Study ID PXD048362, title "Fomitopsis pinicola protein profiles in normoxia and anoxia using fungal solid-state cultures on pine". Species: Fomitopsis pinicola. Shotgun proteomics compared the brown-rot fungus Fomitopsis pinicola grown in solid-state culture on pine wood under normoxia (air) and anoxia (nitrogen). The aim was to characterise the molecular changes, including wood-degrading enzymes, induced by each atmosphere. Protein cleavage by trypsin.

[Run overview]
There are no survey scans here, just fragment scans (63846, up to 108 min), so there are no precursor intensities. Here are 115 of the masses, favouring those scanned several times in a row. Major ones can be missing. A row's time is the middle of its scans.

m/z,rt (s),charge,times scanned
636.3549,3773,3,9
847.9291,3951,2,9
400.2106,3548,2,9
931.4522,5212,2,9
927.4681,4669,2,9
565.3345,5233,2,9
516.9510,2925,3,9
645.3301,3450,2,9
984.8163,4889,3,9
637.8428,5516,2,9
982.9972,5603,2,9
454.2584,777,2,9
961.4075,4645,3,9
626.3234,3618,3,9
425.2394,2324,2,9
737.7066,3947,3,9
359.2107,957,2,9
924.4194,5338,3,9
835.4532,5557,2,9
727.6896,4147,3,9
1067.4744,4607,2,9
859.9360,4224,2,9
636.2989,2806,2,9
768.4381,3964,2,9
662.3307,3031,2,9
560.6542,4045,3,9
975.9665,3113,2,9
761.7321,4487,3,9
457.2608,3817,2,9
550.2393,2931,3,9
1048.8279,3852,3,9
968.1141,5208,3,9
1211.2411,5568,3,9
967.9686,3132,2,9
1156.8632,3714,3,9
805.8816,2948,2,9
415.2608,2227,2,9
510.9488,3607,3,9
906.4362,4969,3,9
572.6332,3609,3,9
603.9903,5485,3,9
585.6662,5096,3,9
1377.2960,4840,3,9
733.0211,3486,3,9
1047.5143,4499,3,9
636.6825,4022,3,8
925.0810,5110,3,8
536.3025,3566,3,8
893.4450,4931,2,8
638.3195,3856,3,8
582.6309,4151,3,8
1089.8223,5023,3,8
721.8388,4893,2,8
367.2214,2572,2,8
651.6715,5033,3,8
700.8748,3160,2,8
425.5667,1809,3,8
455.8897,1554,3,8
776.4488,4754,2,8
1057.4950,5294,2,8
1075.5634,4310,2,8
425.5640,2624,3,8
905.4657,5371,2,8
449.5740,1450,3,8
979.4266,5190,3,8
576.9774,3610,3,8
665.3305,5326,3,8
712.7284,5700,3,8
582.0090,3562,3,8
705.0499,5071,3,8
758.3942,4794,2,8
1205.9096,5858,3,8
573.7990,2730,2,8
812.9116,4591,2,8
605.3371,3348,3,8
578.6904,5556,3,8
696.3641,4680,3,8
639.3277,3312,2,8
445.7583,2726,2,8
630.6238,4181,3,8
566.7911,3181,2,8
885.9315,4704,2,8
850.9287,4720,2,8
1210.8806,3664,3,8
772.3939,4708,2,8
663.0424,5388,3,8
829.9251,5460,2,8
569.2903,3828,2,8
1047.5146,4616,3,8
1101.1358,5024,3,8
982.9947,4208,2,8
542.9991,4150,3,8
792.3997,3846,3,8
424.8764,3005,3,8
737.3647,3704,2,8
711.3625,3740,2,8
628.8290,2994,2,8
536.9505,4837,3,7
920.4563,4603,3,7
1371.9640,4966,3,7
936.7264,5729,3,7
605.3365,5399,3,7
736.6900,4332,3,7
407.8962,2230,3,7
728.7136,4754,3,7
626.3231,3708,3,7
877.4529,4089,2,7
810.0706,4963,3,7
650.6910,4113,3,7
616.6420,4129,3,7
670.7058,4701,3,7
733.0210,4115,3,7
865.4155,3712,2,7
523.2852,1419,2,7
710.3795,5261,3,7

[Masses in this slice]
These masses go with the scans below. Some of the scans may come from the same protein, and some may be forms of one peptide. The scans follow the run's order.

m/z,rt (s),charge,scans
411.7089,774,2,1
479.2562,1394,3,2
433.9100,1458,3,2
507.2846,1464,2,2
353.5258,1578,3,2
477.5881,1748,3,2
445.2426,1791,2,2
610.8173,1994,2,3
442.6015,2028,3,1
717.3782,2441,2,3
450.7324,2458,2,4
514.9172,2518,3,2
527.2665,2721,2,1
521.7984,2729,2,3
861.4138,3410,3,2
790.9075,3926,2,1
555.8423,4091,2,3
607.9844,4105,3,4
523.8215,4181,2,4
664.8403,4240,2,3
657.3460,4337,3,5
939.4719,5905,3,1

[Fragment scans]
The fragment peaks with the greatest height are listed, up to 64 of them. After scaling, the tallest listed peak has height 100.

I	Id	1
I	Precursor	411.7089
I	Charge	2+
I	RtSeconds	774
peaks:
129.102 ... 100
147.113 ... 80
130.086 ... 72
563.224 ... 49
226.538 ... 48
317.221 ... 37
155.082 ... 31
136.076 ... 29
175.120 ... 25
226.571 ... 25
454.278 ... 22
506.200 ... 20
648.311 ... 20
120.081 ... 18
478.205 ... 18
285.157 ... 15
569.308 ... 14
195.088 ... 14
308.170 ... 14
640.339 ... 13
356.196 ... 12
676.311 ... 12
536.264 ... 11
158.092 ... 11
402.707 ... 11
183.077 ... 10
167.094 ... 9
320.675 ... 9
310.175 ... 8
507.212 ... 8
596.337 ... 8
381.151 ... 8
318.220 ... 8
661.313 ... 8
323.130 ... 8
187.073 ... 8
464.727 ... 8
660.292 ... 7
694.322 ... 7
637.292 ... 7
Candidate: [Gln->pyro-Glu]-QAADHGLK
Match probability: 0.99
From: Aconitate hydratase, mitochondrial (FOMPIDRAFT_1051810, S8FI30, Fomitopsis schrenkii)
Marked peaks: y1-H2O (129.102), y1-NH3 (130.086), y1 (147.113), a2 (155.082), HG-CO internal (167.094), b2 (183.077), AD internal (187.073), HG internal (195.088), y5(2+) (285.157), HGL internal (308.170), y3 (317.221), y6(2+) (320.675), y7(2+) (356.196), ADHG internal (381.151), prec-H2O(2+) (402.707), y4 (454.278), a5 (478.205), b5 (506.200), b6 (563.224), y5 (569.308), y6 (640.339), a7 (648.311), b7 (676.311)

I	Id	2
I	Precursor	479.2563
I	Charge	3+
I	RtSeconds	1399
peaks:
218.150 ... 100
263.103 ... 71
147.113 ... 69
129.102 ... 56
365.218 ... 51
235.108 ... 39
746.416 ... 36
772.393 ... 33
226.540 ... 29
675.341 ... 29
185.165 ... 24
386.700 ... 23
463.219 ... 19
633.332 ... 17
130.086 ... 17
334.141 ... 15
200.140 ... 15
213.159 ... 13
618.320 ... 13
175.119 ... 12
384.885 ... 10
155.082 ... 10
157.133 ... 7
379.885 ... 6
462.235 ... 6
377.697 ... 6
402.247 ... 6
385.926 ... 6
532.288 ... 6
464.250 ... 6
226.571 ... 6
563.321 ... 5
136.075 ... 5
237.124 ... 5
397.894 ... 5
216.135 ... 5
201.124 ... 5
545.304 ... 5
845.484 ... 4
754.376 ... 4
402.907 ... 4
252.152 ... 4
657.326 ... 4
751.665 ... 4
Candidate: SKFTVTPGSEQVR
Match probability: 0.99
From: Aconitate hydratase, mitochondrial (FOMPIDRAFT_1051810, S8FI30, Fomitopsis schrenkii)
Marked peaks: y1 (175.119), b2 (216.135), y7-H2O(2+) (377.697), y7(2+) (386.700), y3 (402.247), b4 (464.250), b5-H2O (545.304), b5 (563.321), y5 (618.320), y6-H2O (657.326), y6 (675.341), y7-H2O (754.376), y7 (772.393)

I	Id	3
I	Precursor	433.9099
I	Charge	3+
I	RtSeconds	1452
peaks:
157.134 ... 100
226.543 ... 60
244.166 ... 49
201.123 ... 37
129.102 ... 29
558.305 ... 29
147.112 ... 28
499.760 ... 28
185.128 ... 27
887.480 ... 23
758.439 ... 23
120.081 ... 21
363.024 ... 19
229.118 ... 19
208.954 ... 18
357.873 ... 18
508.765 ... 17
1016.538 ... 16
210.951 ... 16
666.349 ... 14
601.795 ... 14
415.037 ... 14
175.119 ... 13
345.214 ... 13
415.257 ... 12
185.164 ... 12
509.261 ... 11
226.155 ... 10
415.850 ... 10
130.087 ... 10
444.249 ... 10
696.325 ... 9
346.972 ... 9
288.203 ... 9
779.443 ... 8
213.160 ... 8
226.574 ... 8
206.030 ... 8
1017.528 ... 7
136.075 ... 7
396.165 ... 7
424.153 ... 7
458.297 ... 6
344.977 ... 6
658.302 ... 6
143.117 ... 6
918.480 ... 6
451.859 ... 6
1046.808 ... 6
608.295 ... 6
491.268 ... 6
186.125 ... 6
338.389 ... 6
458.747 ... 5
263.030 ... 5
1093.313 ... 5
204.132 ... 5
Candidate: ALVEEGKN[Deamidated]ITPK
Match probability: 0.98
From: Saccharopine dehydrogenase [NADP(+), L-glutamate-forming] (FOMPIDRAFT_1026538, S8DL08, Fomitopsis schrenkii)
Marked peaks: y1-H2O (129.102), y1-NH3 (130.087), y1 (147.112), a2 (157.134), b2 (185.128), LV-CO internal (185.164), GK internal (186.125), VE-CO internal (201.123), LV internal (213.160), y2-H2O (226.155), VE internal (229.118), y2 (244.166), y3 (345.214), y8(2+) (444.249), y4 (458.297), y9-H2O(2+) (499.760), y9(2+) (508.765), y10(2+) (558.305), y7 (758.439), y8 (887.480), y9 (1016.538)

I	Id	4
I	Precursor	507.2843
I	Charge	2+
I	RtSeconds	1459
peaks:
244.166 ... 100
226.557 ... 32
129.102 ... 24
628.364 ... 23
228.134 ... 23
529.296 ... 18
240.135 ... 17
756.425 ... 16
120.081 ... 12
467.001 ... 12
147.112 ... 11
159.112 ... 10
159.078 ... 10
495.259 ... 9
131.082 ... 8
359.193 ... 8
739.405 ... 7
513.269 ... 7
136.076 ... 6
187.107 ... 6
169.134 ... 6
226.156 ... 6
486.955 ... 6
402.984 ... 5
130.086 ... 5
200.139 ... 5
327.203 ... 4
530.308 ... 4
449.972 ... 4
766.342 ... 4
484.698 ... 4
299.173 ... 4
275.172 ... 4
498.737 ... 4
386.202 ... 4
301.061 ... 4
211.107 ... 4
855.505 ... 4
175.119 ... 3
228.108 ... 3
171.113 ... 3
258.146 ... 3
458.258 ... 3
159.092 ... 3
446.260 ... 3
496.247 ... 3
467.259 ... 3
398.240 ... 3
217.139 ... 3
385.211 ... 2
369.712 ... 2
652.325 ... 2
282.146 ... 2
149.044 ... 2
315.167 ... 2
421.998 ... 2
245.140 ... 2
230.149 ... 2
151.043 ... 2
Candidate: ASVQVAVDPK
Match probability: 0.99
From: Aconitate hydratase, mitochondrial (FOMPIDRAFT_1051810, S8FI30, Fomitopsis schrenkii)
Marked peaks: y1-H2O (129.102), y1-NH3 (130.086), a2 (131.082), y1 (147.112), b2 (159.078), SV-CO internal (159.112), VA internal (171.113), SV internal (187.107), VQ-CO internal (200.139), y2-H2O (226.156), VQ internal (228.134), a3 (230.149), b3-H2O (240.135), y2 (244.166), b3 (258.146), QVA internal (299.173), SVQ internal (315.167), VQV internal (327.203), y3 (359.193), y7-H2O(2+) (369.712), VAVD internal (385.211), b4 (386.202), VQVA internal (398.240), y4 (458.258), b5-H2O (467.259), y5 (529.296), y6 (628.364), y7-NH3 (739.405), y7 (756.425), y8 (855.505)

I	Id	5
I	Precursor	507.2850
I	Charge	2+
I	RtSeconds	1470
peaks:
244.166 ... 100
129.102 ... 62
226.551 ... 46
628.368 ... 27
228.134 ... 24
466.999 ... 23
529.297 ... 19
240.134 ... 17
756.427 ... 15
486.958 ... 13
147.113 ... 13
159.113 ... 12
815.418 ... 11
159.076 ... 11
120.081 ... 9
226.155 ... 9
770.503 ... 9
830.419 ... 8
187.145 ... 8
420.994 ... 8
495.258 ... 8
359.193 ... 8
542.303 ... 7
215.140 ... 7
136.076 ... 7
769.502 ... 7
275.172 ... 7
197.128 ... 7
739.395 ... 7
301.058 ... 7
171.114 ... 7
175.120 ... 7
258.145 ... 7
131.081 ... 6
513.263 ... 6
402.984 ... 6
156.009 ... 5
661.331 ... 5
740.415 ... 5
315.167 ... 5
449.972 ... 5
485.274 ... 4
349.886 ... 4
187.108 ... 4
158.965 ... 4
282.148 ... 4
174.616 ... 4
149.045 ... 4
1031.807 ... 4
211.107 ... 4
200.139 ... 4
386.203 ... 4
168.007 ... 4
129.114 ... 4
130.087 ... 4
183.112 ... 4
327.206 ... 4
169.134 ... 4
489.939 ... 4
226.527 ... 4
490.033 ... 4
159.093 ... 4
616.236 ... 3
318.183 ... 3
Same precursor as scan 4 and at about the same time. Recurring here: scan 4's b3, b4, y1, y2, y3, y5, y6 and y7.
Candidate: ASVQVAVDPK
Match probability: 0.99
From: Aconitate hydratase, mitochondrial (FOMPIDRAFT_1051810, S8FI30, Fomitopsis schrenkii)
Marked peaks: y1-H2O (129.102), y1-NH3 (130.087), a2 (131.081), y1 (147.113), b2 (159.076), y2-H2O (226.155), b3-H2O (240.134), y2 (244.166), b3 (258.145), SVQ internal (315.167), VQV internal (327.206), y3 (359.193), b4 (386.203), b5 (485.274), y5 (529.297), y6 (628.368), y7-NH3 (739.395), y7 (756.427)

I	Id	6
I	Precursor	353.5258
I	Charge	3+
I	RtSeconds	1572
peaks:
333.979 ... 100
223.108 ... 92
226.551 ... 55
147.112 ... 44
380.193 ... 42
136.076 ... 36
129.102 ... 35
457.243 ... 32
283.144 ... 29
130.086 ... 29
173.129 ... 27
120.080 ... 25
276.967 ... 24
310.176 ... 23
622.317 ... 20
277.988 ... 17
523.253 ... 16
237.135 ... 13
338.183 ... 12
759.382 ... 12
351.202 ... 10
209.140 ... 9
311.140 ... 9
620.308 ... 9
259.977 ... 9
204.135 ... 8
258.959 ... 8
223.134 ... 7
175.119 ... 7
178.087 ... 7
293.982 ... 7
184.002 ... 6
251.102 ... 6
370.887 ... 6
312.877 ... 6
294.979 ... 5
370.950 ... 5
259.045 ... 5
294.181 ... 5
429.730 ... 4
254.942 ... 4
Candidate: VTVHVGDGFK
Match probability: 0.99
From: Saccharopine dehydrogenase [NADP(+), L-glutamate-forming] (FOMPIDRAFT_1026538, S8DL08, Fomitopsis schrenkii)
Marked peaks: immonium F (120.080), y1-H2O (129.102), y1-NH3 (130.086), y1 (147.112), a2 (173.129), y2 (294.181), TVH internal (338.183), y3 (351.202), y7(2+) (380.193), y8(2+) (429.730), y5 (523.253), y6 (622.317), y7 (759.382)

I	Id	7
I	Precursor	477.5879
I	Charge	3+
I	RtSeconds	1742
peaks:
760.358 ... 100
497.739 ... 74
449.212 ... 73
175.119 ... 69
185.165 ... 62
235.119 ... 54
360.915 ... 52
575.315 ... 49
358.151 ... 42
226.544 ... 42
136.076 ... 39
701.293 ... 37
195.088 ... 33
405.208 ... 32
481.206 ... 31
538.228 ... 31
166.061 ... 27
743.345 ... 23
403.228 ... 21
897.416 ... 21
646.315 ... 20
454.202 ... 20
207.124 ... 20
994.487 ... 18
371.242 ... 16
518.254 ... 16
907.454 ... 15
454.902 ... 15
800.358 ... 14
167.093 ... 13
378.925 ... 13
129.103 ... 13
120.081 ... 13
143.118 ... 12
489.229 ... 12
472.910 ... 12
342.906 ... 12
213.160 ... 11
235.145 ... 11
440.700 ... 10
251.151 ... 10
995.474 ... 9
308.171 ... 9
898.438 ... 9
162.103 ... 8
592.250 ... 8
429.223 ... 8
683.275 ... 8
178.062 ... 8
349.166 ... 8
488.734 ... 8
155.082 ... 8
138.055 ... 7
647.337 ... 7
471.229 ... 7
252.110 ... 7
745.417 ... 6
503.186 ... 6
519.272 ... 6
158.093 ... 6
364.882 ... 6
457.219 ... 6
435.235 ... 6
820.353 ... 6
Candidate: AKVEEEGLGLTER
Match probability: 0.90
From: Saccharopine dehydrogenase [NADP(+), L-glutamate-forming] (FOMPIDRAFT_1026538, S8DL08, Fomitopsis schrenkii)
Marked peaks: y1-NH3 (158.093), y1 (175.119), y3 (405.208), y8-NH3(2+) (429.223), y5 (575.315), b7 (743.345), y7 (745.417)

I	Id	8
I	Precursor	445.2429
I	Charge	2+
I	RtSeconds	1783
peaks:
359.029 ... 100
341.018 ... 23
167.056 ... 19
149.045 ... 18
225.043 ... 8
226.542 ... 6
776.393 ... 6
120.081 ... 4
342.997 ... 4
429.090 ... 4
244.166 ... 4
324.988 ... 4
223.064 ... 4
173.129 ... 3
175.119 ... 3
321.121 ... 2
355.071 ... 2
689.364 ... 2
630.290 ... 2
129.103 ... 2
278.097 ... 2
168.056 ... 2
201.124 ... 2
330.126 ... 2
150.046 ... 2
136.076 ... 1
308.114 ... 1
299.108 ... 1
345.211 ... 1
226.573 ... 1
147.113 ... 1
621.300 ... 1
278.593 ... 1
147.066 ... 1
Candidate: ISGWTTPK
Match probability: 0.90
From: Aconitate hydratase, mitochondrial (FOMPIDRAFT_1051810, S8FI30, Fomitopsis schrenkii)
Marked peaks: y1-H2O (129.103), y1 (147.113), a2 (173.129), b2 (201.124), y2 (244.166), y3 (345.211), y6 (689.364), y7 (776.393)

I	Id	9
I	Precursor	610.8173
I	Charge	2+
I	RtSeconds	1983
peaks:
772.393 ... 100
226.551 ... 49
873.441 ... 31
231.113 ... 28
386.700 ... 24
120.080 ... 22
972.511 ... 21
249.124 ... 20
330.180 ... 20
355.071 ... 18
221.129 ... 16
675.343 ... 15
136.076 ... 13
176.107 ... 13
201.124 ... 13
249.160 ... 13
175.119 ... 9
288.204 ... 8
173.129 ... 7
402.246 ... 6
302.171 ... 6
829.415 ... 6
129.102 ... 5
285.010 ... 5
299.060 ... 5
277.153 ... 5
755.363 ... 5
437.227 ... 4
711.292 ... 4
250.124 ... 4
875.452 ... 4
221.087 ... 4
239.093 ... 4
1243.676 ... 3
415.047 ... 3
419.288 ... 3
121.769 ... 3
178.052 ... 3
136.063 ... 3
Relative to scan 2, this peptide measures about 215.13 Da lighter. The peaks in common include scan 2's y1, y3, y6, y7 and y7(2+). Moved by the same mass: scan 2's b4 to 249.124 (b2 here).
Candidate: FTVTPGSEQVR
Match probability: 0.99
From: Aconitate hydratase, mitochondrial (FOMPIDRAFT_1051810, S8FI30, Fomitopsis schrenkii)
Marked peaks: immonium F (120.080), TV-CO internal (173.129), y1 (175.119), TV internal (201.124), a2 (221.129), b2-H2O (231.113), b2 (249.124), TVT internal (302.171), b3-H2O (330.180), y7(2+) (386.700), y3 (402.246), y8(2+) (437.227), y6 (675.343), y7-NH3 (755.363), y7 (772.393), y8 (873.441), y9 (972.511)

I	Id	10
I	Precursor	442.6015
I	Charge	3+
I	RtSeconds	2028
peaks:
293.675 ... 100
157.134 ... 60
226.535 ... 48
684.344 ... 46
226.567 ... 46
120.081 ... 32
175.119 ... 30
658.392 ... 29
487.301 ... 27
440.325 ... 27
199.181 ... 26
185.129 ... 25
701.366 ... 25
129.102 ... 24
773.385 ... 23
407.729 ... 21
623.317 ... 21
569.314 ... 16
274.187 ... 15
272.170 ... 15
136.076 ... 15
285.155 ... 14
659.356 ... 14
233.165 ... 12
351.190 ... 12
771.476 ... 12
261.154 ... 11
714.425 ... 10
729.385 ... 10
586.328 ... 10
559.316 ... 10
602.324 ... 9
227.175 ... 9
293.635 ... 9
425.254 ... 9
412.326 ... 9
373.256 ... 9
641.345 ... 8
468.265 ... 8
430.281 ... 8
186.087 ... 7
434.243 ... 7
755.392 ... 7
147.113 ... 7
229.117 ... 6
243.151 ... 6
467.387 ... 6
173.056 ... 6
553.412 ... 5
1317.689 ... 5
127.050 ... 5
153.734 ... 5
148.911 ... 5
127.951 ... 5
Candidate: KVLVIGGGDGGVVR
Match probability: 0.99
From: Saccharopine dehydrogenase [NADP(+), L-glutamate-forming] (FOMPIDRAFT_1026538, S8DL08, Fomitopsis schrenkii)
Marked peaks: y1 (175.119), y2 (274.187), IGGG internal (285.155), y3 (373.256), a4 (412.326), y4 (430.281), b4 (440.325), b11-H2O(2+) (468.265), y5 (487.301), b5 (553.412), y6 (602.324), y7-H2O (641.345), y7 (659.356), y9-H2O (755.392), y9 (773.385)

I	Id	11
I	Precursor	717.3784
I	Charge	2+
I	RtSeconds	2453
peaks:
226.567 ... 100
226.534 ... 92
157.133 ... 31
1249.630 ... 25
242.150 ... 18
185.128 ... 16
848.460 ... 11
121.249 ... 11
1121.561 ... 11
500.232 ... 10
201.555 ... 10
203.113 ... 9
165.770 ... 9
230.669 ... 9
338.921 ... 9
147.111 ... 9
Candidate: AIGASDASESTLIAK
Match probability: 0.90
From: Saccharopine dehydrogenase [NADP(+), L-glutamate-forming] (FOMPIDRAFT_1026538, S8DL08, Fomitopsis schrenkii)
Marked peaks: y1 (147.111), a2 (157.133), b2 (185.128), b3 (242.150), y8 (848.460), y11 (1121.561), y13 (1249.630)

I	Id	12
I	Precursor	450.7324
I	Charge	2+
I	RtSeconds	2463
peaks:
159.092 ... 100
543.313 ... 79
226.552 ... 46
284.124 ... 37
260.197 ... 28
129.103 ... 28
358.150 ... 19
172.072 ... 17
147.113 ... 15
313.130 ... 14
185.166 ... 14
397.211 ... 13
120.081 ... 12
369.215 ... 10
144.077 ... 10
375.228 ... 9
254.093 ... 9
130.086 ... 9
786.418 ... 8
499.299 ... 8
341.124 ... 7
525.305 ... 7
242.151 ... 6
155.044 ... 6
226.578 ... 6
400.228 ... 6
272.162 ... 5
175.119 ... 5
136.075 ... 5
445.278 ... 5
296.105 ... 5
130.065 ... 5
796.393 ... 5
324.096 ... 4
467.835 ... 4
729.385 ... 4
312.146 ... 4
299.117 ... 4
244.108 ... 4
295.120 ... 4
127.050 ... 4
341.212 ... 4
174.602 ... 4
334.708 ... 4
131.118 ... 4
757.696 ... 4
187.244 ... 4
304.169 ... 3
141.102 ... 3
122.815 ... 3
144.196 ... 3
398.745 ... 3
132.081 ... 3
Candidate: NGWPADLK
Match probability: 0.99
From: Aconitate hydratase, mitochondrial (FOMPIDRAFT_1051810, S8FI30, Fomitopsis schrenkii)
Marked peaks: y1-H2O (129.103), y1-NH3 (130.086), a2 (144.077), y1 (147.113), b2-NH3 (155.044), immonium W (159.092), b2 (172.072), GW internal (244.108), y2 (260.197), y5(2+) (272.162), PAD internal (284.124), b3-NH3 (341.124), b3 (358.150), y3 (375.228), PADL internal (397.211), y5-H2O (525.305), y5 (543.313), y6 (729.385), y7 (786.418)

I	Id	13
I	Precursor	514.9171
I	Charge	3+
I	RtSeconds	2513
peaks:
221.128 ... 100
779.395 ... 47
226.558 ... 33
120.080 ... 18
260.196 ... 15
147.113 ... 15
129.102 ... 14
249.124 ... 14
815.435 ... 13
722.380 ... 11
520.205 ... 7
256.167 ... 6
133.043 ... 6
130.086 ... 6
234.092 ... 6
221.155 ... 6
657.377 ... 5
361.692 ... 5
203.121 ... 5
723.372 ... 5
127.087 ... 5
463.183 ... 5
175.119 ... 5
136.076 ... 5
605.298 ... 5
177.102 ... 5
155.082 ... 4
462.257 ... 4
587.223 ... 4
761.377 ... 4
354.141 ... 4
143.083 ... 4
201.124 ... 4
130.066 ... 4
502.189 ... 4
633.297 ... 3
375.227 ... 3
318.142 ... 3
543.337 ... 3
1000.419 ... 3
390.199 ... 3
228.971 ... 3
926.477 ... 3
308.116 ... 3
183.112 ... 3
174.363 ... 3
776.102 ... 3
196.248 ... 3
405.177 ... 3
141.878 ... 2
Candidate: C[Carbamidomethyl]TTDHISAGGPWLK
Match probability: 0.90
From: Aconitate hydratase, mitochondrial (FOMPIDRAFT_1051810, S8FI30, Fomitopsis schrenkii)
Marked peaks: y1-H2O (129.102), y1-NH3 (130.086), a1 (133.043), y1 (147.113), a2 (234.092), y2 (260.196), b5(2+) (308.116), y4 (543.337), y6 (657.377), y8 (815.435), b10 (1000.419)
Probable second peptide in the scan: TFGPYSDIK (2+), giving b2 (249.124), y3 (375.227), y4 (462.257), y6 (722.380), y7 (779.395)

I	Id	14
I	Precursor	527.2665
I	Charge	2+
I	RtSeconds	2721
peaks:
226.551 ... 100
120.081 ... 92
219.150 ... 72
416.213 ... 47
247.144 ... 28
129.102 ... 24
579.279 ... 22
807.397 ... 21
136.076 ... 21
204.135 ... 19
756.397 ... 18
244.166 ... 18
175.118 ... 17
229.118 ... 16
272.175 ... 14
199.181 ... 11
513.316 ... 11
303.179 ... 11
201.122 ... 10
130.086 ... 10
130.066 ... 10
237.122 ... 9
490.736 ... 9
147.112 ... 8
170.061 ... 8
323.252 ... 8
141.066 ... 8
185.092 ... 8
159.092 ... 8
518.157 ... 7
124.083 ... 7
Candidate: FVVEYPDGK
Match probability: 0.99
From: Saccharopine dehydrogenase [NADP(+), L-glutamate-forming] (FOMPIDRAFT_1026538, S8DL08, Fomitopsis schrenkii)
Marked peaks: immonium F (120.081), y1-H2O (129.102), y1-NH3 (130.086), immonium Y (136.076), y1 (147.112), VE-CO internal (201.122), y2 (204.135), a2 (219.150), VE internal (229.118), b2 (247.144), y4 (416.213), y5 (579.279), y7 (807.397)

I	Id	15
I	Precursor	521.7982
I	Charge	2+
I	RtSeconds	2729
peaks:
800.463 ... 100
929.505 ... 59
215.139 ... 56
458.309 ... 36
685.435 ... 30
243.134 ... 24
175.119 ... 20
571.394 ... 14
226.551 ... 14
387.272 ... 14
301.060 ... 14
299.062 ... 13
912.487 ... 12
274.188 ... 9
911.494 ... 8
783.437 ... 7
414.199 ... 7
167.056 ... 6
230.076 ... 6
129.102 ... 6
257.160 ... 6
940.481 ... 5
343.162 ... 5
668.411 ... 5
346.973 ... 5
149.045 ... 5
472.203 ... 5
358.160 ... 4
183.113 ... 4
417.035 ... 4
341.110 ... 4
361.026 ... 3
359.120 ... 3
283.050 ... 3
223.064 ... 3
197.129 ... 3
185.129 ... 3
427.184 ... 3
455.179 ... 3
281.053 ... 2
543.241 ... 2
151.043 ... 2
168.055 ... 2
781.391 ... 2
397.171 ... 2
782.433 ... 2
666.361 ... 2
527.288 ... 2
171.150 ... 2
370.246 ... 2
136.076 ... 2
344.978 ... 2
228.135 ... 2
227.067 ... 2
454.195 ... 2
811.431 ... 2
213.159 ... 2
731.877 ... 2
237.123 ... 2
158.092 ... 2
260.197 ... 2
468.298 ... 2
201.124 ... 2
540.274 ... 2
Candidate: IEDNLAIVR
Match probability: 0.99
From: Aconitate hydratase, mitochondrial (FOMPIDRAFT_1051810, S8FI30, Fomitopsis schrenkii)
Marked peaks: y1-NH3 (158.092), y1 (175.119), LA internal (185.129), IV internal (213.159), a2 (215.139), NL internal (228.135), DN internal (230.076), b2 (243.134), y2-NH3 (257.160), y2 (274.188), EDN-H2O internal (341.110), DNL internal (343.162), b3 (358.160), EDN internal (359.120), y3-NH3 (370.246), y3 (387.272), DNLA internal (414.199), b4-H2O (454.195), b4-NH3 (455.179), y4 (458.309), b4 (472.203), y5 (571.394), y6-NH3 (668.411), y6 (685.435), y7-NH3 (783.437), y7 (800.463), y8-H2O (911.494), y8-NH3 (912.487), y8 (929.505)

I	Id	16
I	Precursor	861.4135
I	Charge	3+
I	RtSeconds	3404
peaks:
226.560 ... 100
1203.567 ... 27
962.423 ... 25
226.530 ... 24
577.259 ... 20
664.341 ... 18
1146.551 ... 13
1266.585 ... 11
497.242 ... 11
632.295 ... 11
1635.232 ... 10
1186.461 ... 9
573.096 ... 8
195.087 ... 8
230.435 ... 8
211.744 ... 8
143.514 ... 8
Candidate: GHLENISQNC[Carbamidomethyl]LIGAINSENGEANK
Match probability: 0.90
From: Aconitate hydratase, mitochondrial (FOMPIDRAFT_1051810, S8FI30, Fomitopsis schrenkii)
Marked peaks: b2 (195.087), b9(2+) (497.242), b10(2+) (577.259), y6 (632.295), b6 (664.341), y9 (962.423), y11 (1146.551), y12 (1203.567), b11 (1266.585)

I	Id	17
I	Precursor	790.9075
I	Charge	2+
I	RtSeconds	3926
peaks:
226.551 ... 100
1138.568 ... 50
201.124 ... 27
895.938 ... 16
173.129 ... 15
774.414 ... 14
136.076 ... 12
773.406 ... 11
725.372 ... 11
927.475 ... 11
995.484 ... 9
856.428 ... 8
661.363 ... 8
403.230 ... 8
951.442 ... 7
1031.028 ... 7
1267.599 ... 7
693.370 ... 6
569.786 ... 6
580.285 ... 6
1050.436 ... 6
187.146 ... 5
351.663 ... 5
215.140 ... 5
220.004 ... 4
Candidate: SLLEPNAYINYQR
Match probability: 0.99
From: Aconitate hydratase, mitochondrial (FOMPIDRAFT_1051810, S8FI30, Fomitopsis schrenkii)
Marked peaks: immonium Y (136.076), a2 (173.129), b2 (201.124), y9(2+) (569.786), y4 (580.285), y5 (693.370), b7 (725.372), y6 (856.428), y7 (927.475), y9 (1138.568), y10 (1267.599)

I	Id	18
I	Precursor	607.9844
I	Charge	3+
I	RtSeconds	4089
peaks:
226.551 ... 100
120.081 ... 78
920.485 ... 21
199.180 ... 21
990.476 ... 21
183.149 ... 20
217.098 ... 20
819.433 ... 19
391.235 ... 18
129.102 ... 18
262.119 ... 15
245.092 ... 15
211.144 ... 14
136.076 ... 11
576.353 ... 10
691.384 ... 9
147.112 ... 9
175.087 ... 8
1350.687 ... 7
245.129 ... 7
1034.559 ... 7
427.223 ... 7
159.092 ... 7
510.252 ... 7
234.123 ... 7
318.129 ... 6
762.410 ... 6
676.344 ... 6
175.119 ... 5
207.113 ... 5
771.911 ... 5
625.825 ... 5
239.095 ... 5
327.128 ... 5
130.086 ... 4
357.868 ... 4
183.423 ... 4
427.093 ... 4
Candidate: FNPLTDTLTGADGKPFK
Match probability: 0.99
From: Aconitate hydratase, mitochondrial (FOMPIDRAFT_1051810, S8FI30, Fomitopsis schrenkii)
Marked peaks: immonium F (120.081), y1-H2O (129.102), y1-NH3 (130.086), y1 (147.112), PL-CO internal (183.149), PL internal (211.144), a2 (234.123), b2-NH3 (245.092), PF internal (245.129), b2 (262.119), TDT internal (318.129), y3 (391.235), y5 (576.353), y6 (691.384), y7 (762.410), y15-H2O(2+) (771.911), y8 (819.433), y9 (920.485), y13 (1350.687)

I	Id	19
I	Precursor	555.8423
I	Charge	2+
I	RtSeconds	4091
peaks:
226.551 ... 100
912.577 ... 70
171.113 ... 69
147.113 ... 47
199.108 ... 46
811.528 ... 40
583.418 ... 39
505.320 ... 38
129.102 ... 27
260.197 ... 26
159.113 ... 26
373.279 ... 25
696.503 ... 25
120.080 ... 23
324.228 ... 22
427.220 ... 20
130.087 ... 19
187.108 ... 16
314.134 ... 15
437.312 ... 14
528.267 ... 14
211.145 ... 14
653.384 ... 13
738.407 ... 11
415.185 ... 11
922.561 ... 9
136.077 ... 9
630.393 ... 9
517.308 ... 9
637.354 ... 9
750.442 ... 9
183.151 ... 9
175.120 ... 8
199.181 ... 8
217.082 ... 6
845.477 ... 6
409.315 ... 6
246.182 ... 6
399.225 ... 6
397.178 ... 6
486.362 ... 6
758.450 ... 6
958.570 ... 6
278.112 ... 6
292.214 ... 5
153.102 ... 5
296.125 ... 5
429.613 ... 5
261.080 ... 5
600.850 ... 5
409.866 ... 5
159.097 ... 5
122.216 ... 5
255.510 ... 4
Candidate: TPTDLPILIK
Match probability: 0.99
From: Aconitate hydratase, mitochondrial (FOMPIDRAFT_1051810, S8FI30, Fomitopsis schrenkii)
Marked peaks: y1-H2O (129.102), y1-NH3 (130.087), y1 (147.113), a2 (171.113), LP-CO internal (183.151), b2 (199.108), LP internal (211.145), TD internal (217.082), y2 (260.197), y5(2+) (292.214), PTD-H2O internal (296.125), PTD internal (314.134), LPI internal (324.228), y3 (373.279), b4 (415.185), PTDL internal (427.220), LPIL internal (437.312), y4 (486.362), y9(2+) (505.320), b5 (528.267), y5 (583.418), PTDLPI internal (637.354), y6 (696.503), b7 (738.407), y7 (811.528), y8 (912.577)

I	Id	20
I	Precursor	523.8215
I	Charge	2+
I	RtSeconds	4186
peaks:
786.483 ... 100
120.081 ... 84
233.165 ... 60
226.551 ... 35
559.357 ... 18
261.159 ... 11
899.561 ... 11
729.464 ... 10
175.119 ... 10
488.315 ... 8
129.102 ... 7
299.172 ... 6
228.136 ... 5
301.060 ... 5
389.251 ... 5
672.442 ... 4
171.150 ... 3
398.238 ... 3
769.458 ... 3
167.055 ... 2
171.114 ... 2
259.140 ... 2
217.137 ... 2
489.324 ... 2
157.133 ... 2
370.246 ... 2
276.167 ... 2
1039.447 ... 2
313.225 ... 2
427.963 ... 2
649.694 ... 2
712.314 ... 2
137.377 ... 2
Candidate: FLGGIAVITR
Match probability: 0.50
Other candidates: FLGGLAVITR - 0.50
The I/L forms fit the peaks equally well.
From: Aconitate hydratase, mitochondrial (FOMPIDRAFT_1051810, S8FI30, Fomitopsis schrenkii)
Marked peaks (best match): immonium F (120.081), LG internal (171.114), y1 (175.119), LGG internal (228.136), a2 (233.165), y2-NH3 (259.140), b2 (261.159), y2 (276.167), GGIA internal (299.172), y3 (389.251), y4 (488.315), y5 (559.357), y6 (672.442), y7 (729.464), y8-NH3 (769.458), y8 (786.483), y9 (899.561)

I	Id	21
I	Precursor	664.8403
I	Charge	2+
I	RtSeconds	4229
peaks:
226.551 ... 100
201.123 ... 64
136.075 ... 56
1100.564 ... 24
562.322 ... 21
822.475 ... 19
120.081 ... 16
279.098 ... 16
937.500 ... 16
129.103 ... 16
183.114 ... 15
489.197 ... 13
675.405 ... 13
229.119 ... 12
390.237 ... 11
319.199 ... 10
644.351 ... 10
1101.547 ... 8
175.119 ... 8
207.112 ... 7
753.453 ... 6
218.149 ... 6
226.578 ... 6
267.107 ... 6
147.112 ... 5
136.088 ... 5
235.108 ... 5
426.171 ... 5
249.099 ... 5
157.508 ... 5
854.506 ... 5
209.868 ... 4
Candidate: EVYDFLATATAK
Match probability: 0.99
From: Aconitate hydratase, mitochondrial (FOMPIDRAFT_1051810, S8FI30, Fomitopsis schrenkii)
Marked peaks: immonium F (120.081), y1-H2O (129.103), immonium Y (136.075), y1 (147.112), a2 (201.123), y2 (218.149), b2 (229.119), YD internal (279.098), y3 (319.199), y4 (390.237), b4-H2O (489.197), y6 (562.322), y7 (675.405), y8 (822.475), y9 (937.500), y10 (1100.564)

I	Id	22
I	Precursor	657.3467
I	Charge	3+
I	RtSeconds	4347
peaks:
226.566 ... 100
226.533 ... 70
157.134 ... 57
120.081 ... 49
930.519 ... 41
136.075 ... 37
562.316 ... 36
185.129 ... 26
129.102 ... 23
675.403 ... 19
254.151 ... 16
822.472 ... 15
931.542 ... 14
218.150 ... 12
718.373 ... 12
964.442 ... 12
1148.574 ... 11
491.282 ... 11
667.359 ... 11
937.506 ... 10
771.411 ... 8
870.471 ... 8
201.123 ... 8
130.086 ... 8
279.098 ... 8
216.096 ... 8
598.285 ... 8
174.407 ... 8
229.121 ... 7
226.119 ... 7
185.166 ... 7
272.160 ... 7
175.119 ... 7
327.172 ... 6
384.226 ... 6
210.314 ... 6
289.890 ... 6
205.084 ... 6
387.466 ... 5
Compared with scan 21, the neutral mass is about 641.35 Da heavier. Shared peaks include scan 21's y2, y6, y7, y8 and y9. Shifted by that mass: scan 21's b2 to 870.471 (b8 here).
Candidate: AINTNKEVYDFLATATAK
Match probability: 0.99
From: Aconitate hydratase, mitochondrial (FOMPIDRAFT_1051810, S8FI30, Fomitopsis schrenkii)
Marked peaks: immonium F (120.081), y1-H2O (129.102), y1-NH3 (130.086), immonium Y (136.075), a2 (157.134), b2 (185.129), y2-NH3 (201.123), NT internal (216.096), y2 (218.150), EV internal (229.121), YD internal (279.098), y5 (491.282), y6 (562.316), y7 (675.403), b7 (771.411), y8 (822.472), b8 (870.471), y9 (937.506), b10 (1148.574)

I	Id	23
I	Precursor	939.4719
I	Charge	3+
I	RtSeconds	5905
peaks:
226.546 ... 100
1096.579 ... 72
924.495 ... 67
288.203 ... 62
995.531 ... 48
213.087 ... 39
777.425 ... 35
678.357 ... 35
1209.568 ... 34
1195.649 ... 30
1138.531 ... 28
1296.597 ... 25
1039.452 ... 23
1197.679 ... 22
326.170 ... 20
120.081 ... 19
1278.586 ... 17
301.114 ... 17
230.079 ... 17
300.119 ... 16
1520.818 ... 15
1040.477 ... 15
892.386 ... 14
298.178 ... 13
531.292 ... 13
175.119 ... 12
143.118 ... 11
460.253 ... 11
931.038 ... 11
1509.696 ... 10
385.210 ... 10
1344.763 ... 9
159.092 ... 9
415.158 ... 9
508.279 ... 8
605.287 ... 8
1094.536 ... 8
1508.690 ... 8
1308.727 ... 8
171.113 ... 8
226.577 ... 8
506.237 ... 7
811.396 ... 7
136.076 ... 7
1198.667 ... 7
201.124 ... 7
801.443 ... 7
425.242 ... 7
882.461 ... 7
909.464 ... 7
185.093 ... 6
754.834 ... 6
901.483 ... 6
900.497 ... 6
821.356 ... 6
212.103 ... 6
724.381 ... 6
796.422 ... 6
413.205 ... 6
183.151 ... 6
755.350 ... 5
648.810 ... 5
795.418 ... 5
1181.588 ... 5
Candidate: NDANPATHAFVASPDIVTAFVFAGDLR
Match probability: 0.99
From: Aconitate hydratase, mitochondrial (FOMPIDRAFT_1051810, S8FI30, Fomitopsis schrenkii)
Marked peaks: immonium F (120.081), VA-CO internal (143.118), VA internal (171.113), y1 (175.119), SP internal (185.093), VT internal (201.124), NP internal (212.103), PD internal (213.087), b2 (230.079), y2 (288.203), SPD internal (300.119), b3 (301.114), PDI internal (326.170), SPDI internal (413.205), b4 (415.158), PDIV internal (425.242), y4 (460.253), y5 (531.292), b12(2+) (605.287), b13(2+) (648.810), y6 (678.357), b15(2+) (754.834), y7 (777.425), y15-H2O(2+) (795.418), b8 (821.356), b9 (892.386), y8 (924.495), y9 (995.531), b10 (1039.452), y10 (1096.579), b11 (1138.531), y11 (1195.649), b12 (1209.568), b13-H2O (1278.586), b13 (1296.597), y12 (1308.727), b15 (1508.690), b15+i (1509.696), y14 (1520.818)

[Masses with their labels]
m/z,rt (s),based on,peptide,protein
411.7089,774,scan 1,[Gln->pyro-Glu]-QAADHGLK,"Aconitate hydratase, mitochondrial (S8FI30)"
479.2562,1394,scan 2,SKFTVTPGSEQVR,"Aconitate hydratase, mitochondrial (S8FI30)"
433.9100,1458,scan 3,ALVEEGKN[Deamidated]ITPK,"Saccharopine dehydrogenase [NADP(+), L-glutamate-forming] (S8DL08)"
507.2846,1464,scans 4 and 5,ASVQVAVDPK,"Aconitate hydratase, mitochondrial (S8FI30)"
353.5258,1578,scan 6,VTVHVGDGFK,"Saccharopine dehydrogenase [NADP(+), L-glutamate-forming] (S8DL08)"
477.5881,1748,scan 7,AKVEEEGLGLTER,"Saccharopine dehydrogenase [NADP(+), L-glutamate-forming] (S8DL08)"
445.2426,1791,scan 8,ISGWTTPK,"Aconitate hydratase, mitochondrial (S8FI30)"
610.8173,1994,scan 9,FTVTPGSEQVR,"Aconitate hydratase, mitochondrial (S8FI30)"
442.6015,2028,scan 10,KVLVIGGGDGGVVR,"Saccharopine dehydrogenase [NADP(+), L-glutamate-forming] (S8DL08)"
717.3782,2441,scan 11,AIGASDASESTLIAK,"Saccharopine dehydrogenase [NADP(+), L-glutamate-forming] (S8DL08)"
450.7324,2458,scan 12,NGWPADLK,"Aconitate hydratase, mitochondrial (S8FI30)"
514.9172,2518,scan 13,C[Carbamidomethyl]TTDHISAGGPWLK,"Aconitate hydratase, mitochondrial (S8FI30)"
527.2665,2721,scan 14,FVVEYPDGK,"Saccharopine dehydrogenase [NADP(+), L-glutamate-forming] (S8DL08)"
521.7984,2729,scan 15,IEDNLAIVR,"Aconitate hydratase, mitochondrial (S8FI30)"
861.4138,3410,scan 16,GHLENISQNC[Carbamidomethyl]LIGAINSENGEANK,"Aconitate hydratase, mitochondrial (S8FI30)"
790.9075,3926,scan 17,SLLEPNAYINYQR,"Aconitate hydratase, mitochondrial (S8FI30)"
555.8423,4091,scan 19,TPTDLPILIK,"Aconitate hydratase, mitochondrial (S8FI30)"
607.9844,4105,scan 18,FNPLTDTLTGADGKPFK,"Aconitate hydratase, mitochondrial (S8FI30)"
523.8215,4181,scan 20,FLGGIAVITR (I or L uncertain),"Aconitate hydratase, mitochondrial (S8FI30)"
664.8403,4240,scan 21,EVYDFLATATAK,"Aconitate hydratase, mitochondrial (S8FI30)"
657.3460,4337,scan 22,AINTNKEVYDFLATATAK,"Aconitate hydratase, mitochondrial (S8FI30)"
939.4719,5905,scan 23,NDANPATHAFVASPDIVTAFVFAGDLR,"Aconitate hydratase, mitochondrial (S8FI30)"

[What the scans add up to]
- Scans 1, 2, 4, 5, 8, 9, 12, 13, 15, 16, 17, 18, 19, 20, 21, 22 and 23: 16 peptides of Aconitate hydratase, mitochondrial (FOMPIDRAFT_1051810, S8FI30, Fomitopsis schrenkii). These scans cover residues 17-38, 125-142, 220-227, 353-360, 384-391, 394-406, 462-505, 534-543, 560-569, 574-587, 590-613 and 662-671 of its 765 residues.
- Scans 3, 6, 7, 10, 11 and 14: 6 peptides of Saccharopine dehydrogenase [NADP(+), L-glutamate-forming] (FOMPIDRAFT_1026538, S8DL08, Fomitopsis schrenkii). These scans cover residues 89-102, 142-151, 282-293, 586-600, 666-674 and 733-745 of its 747 residues.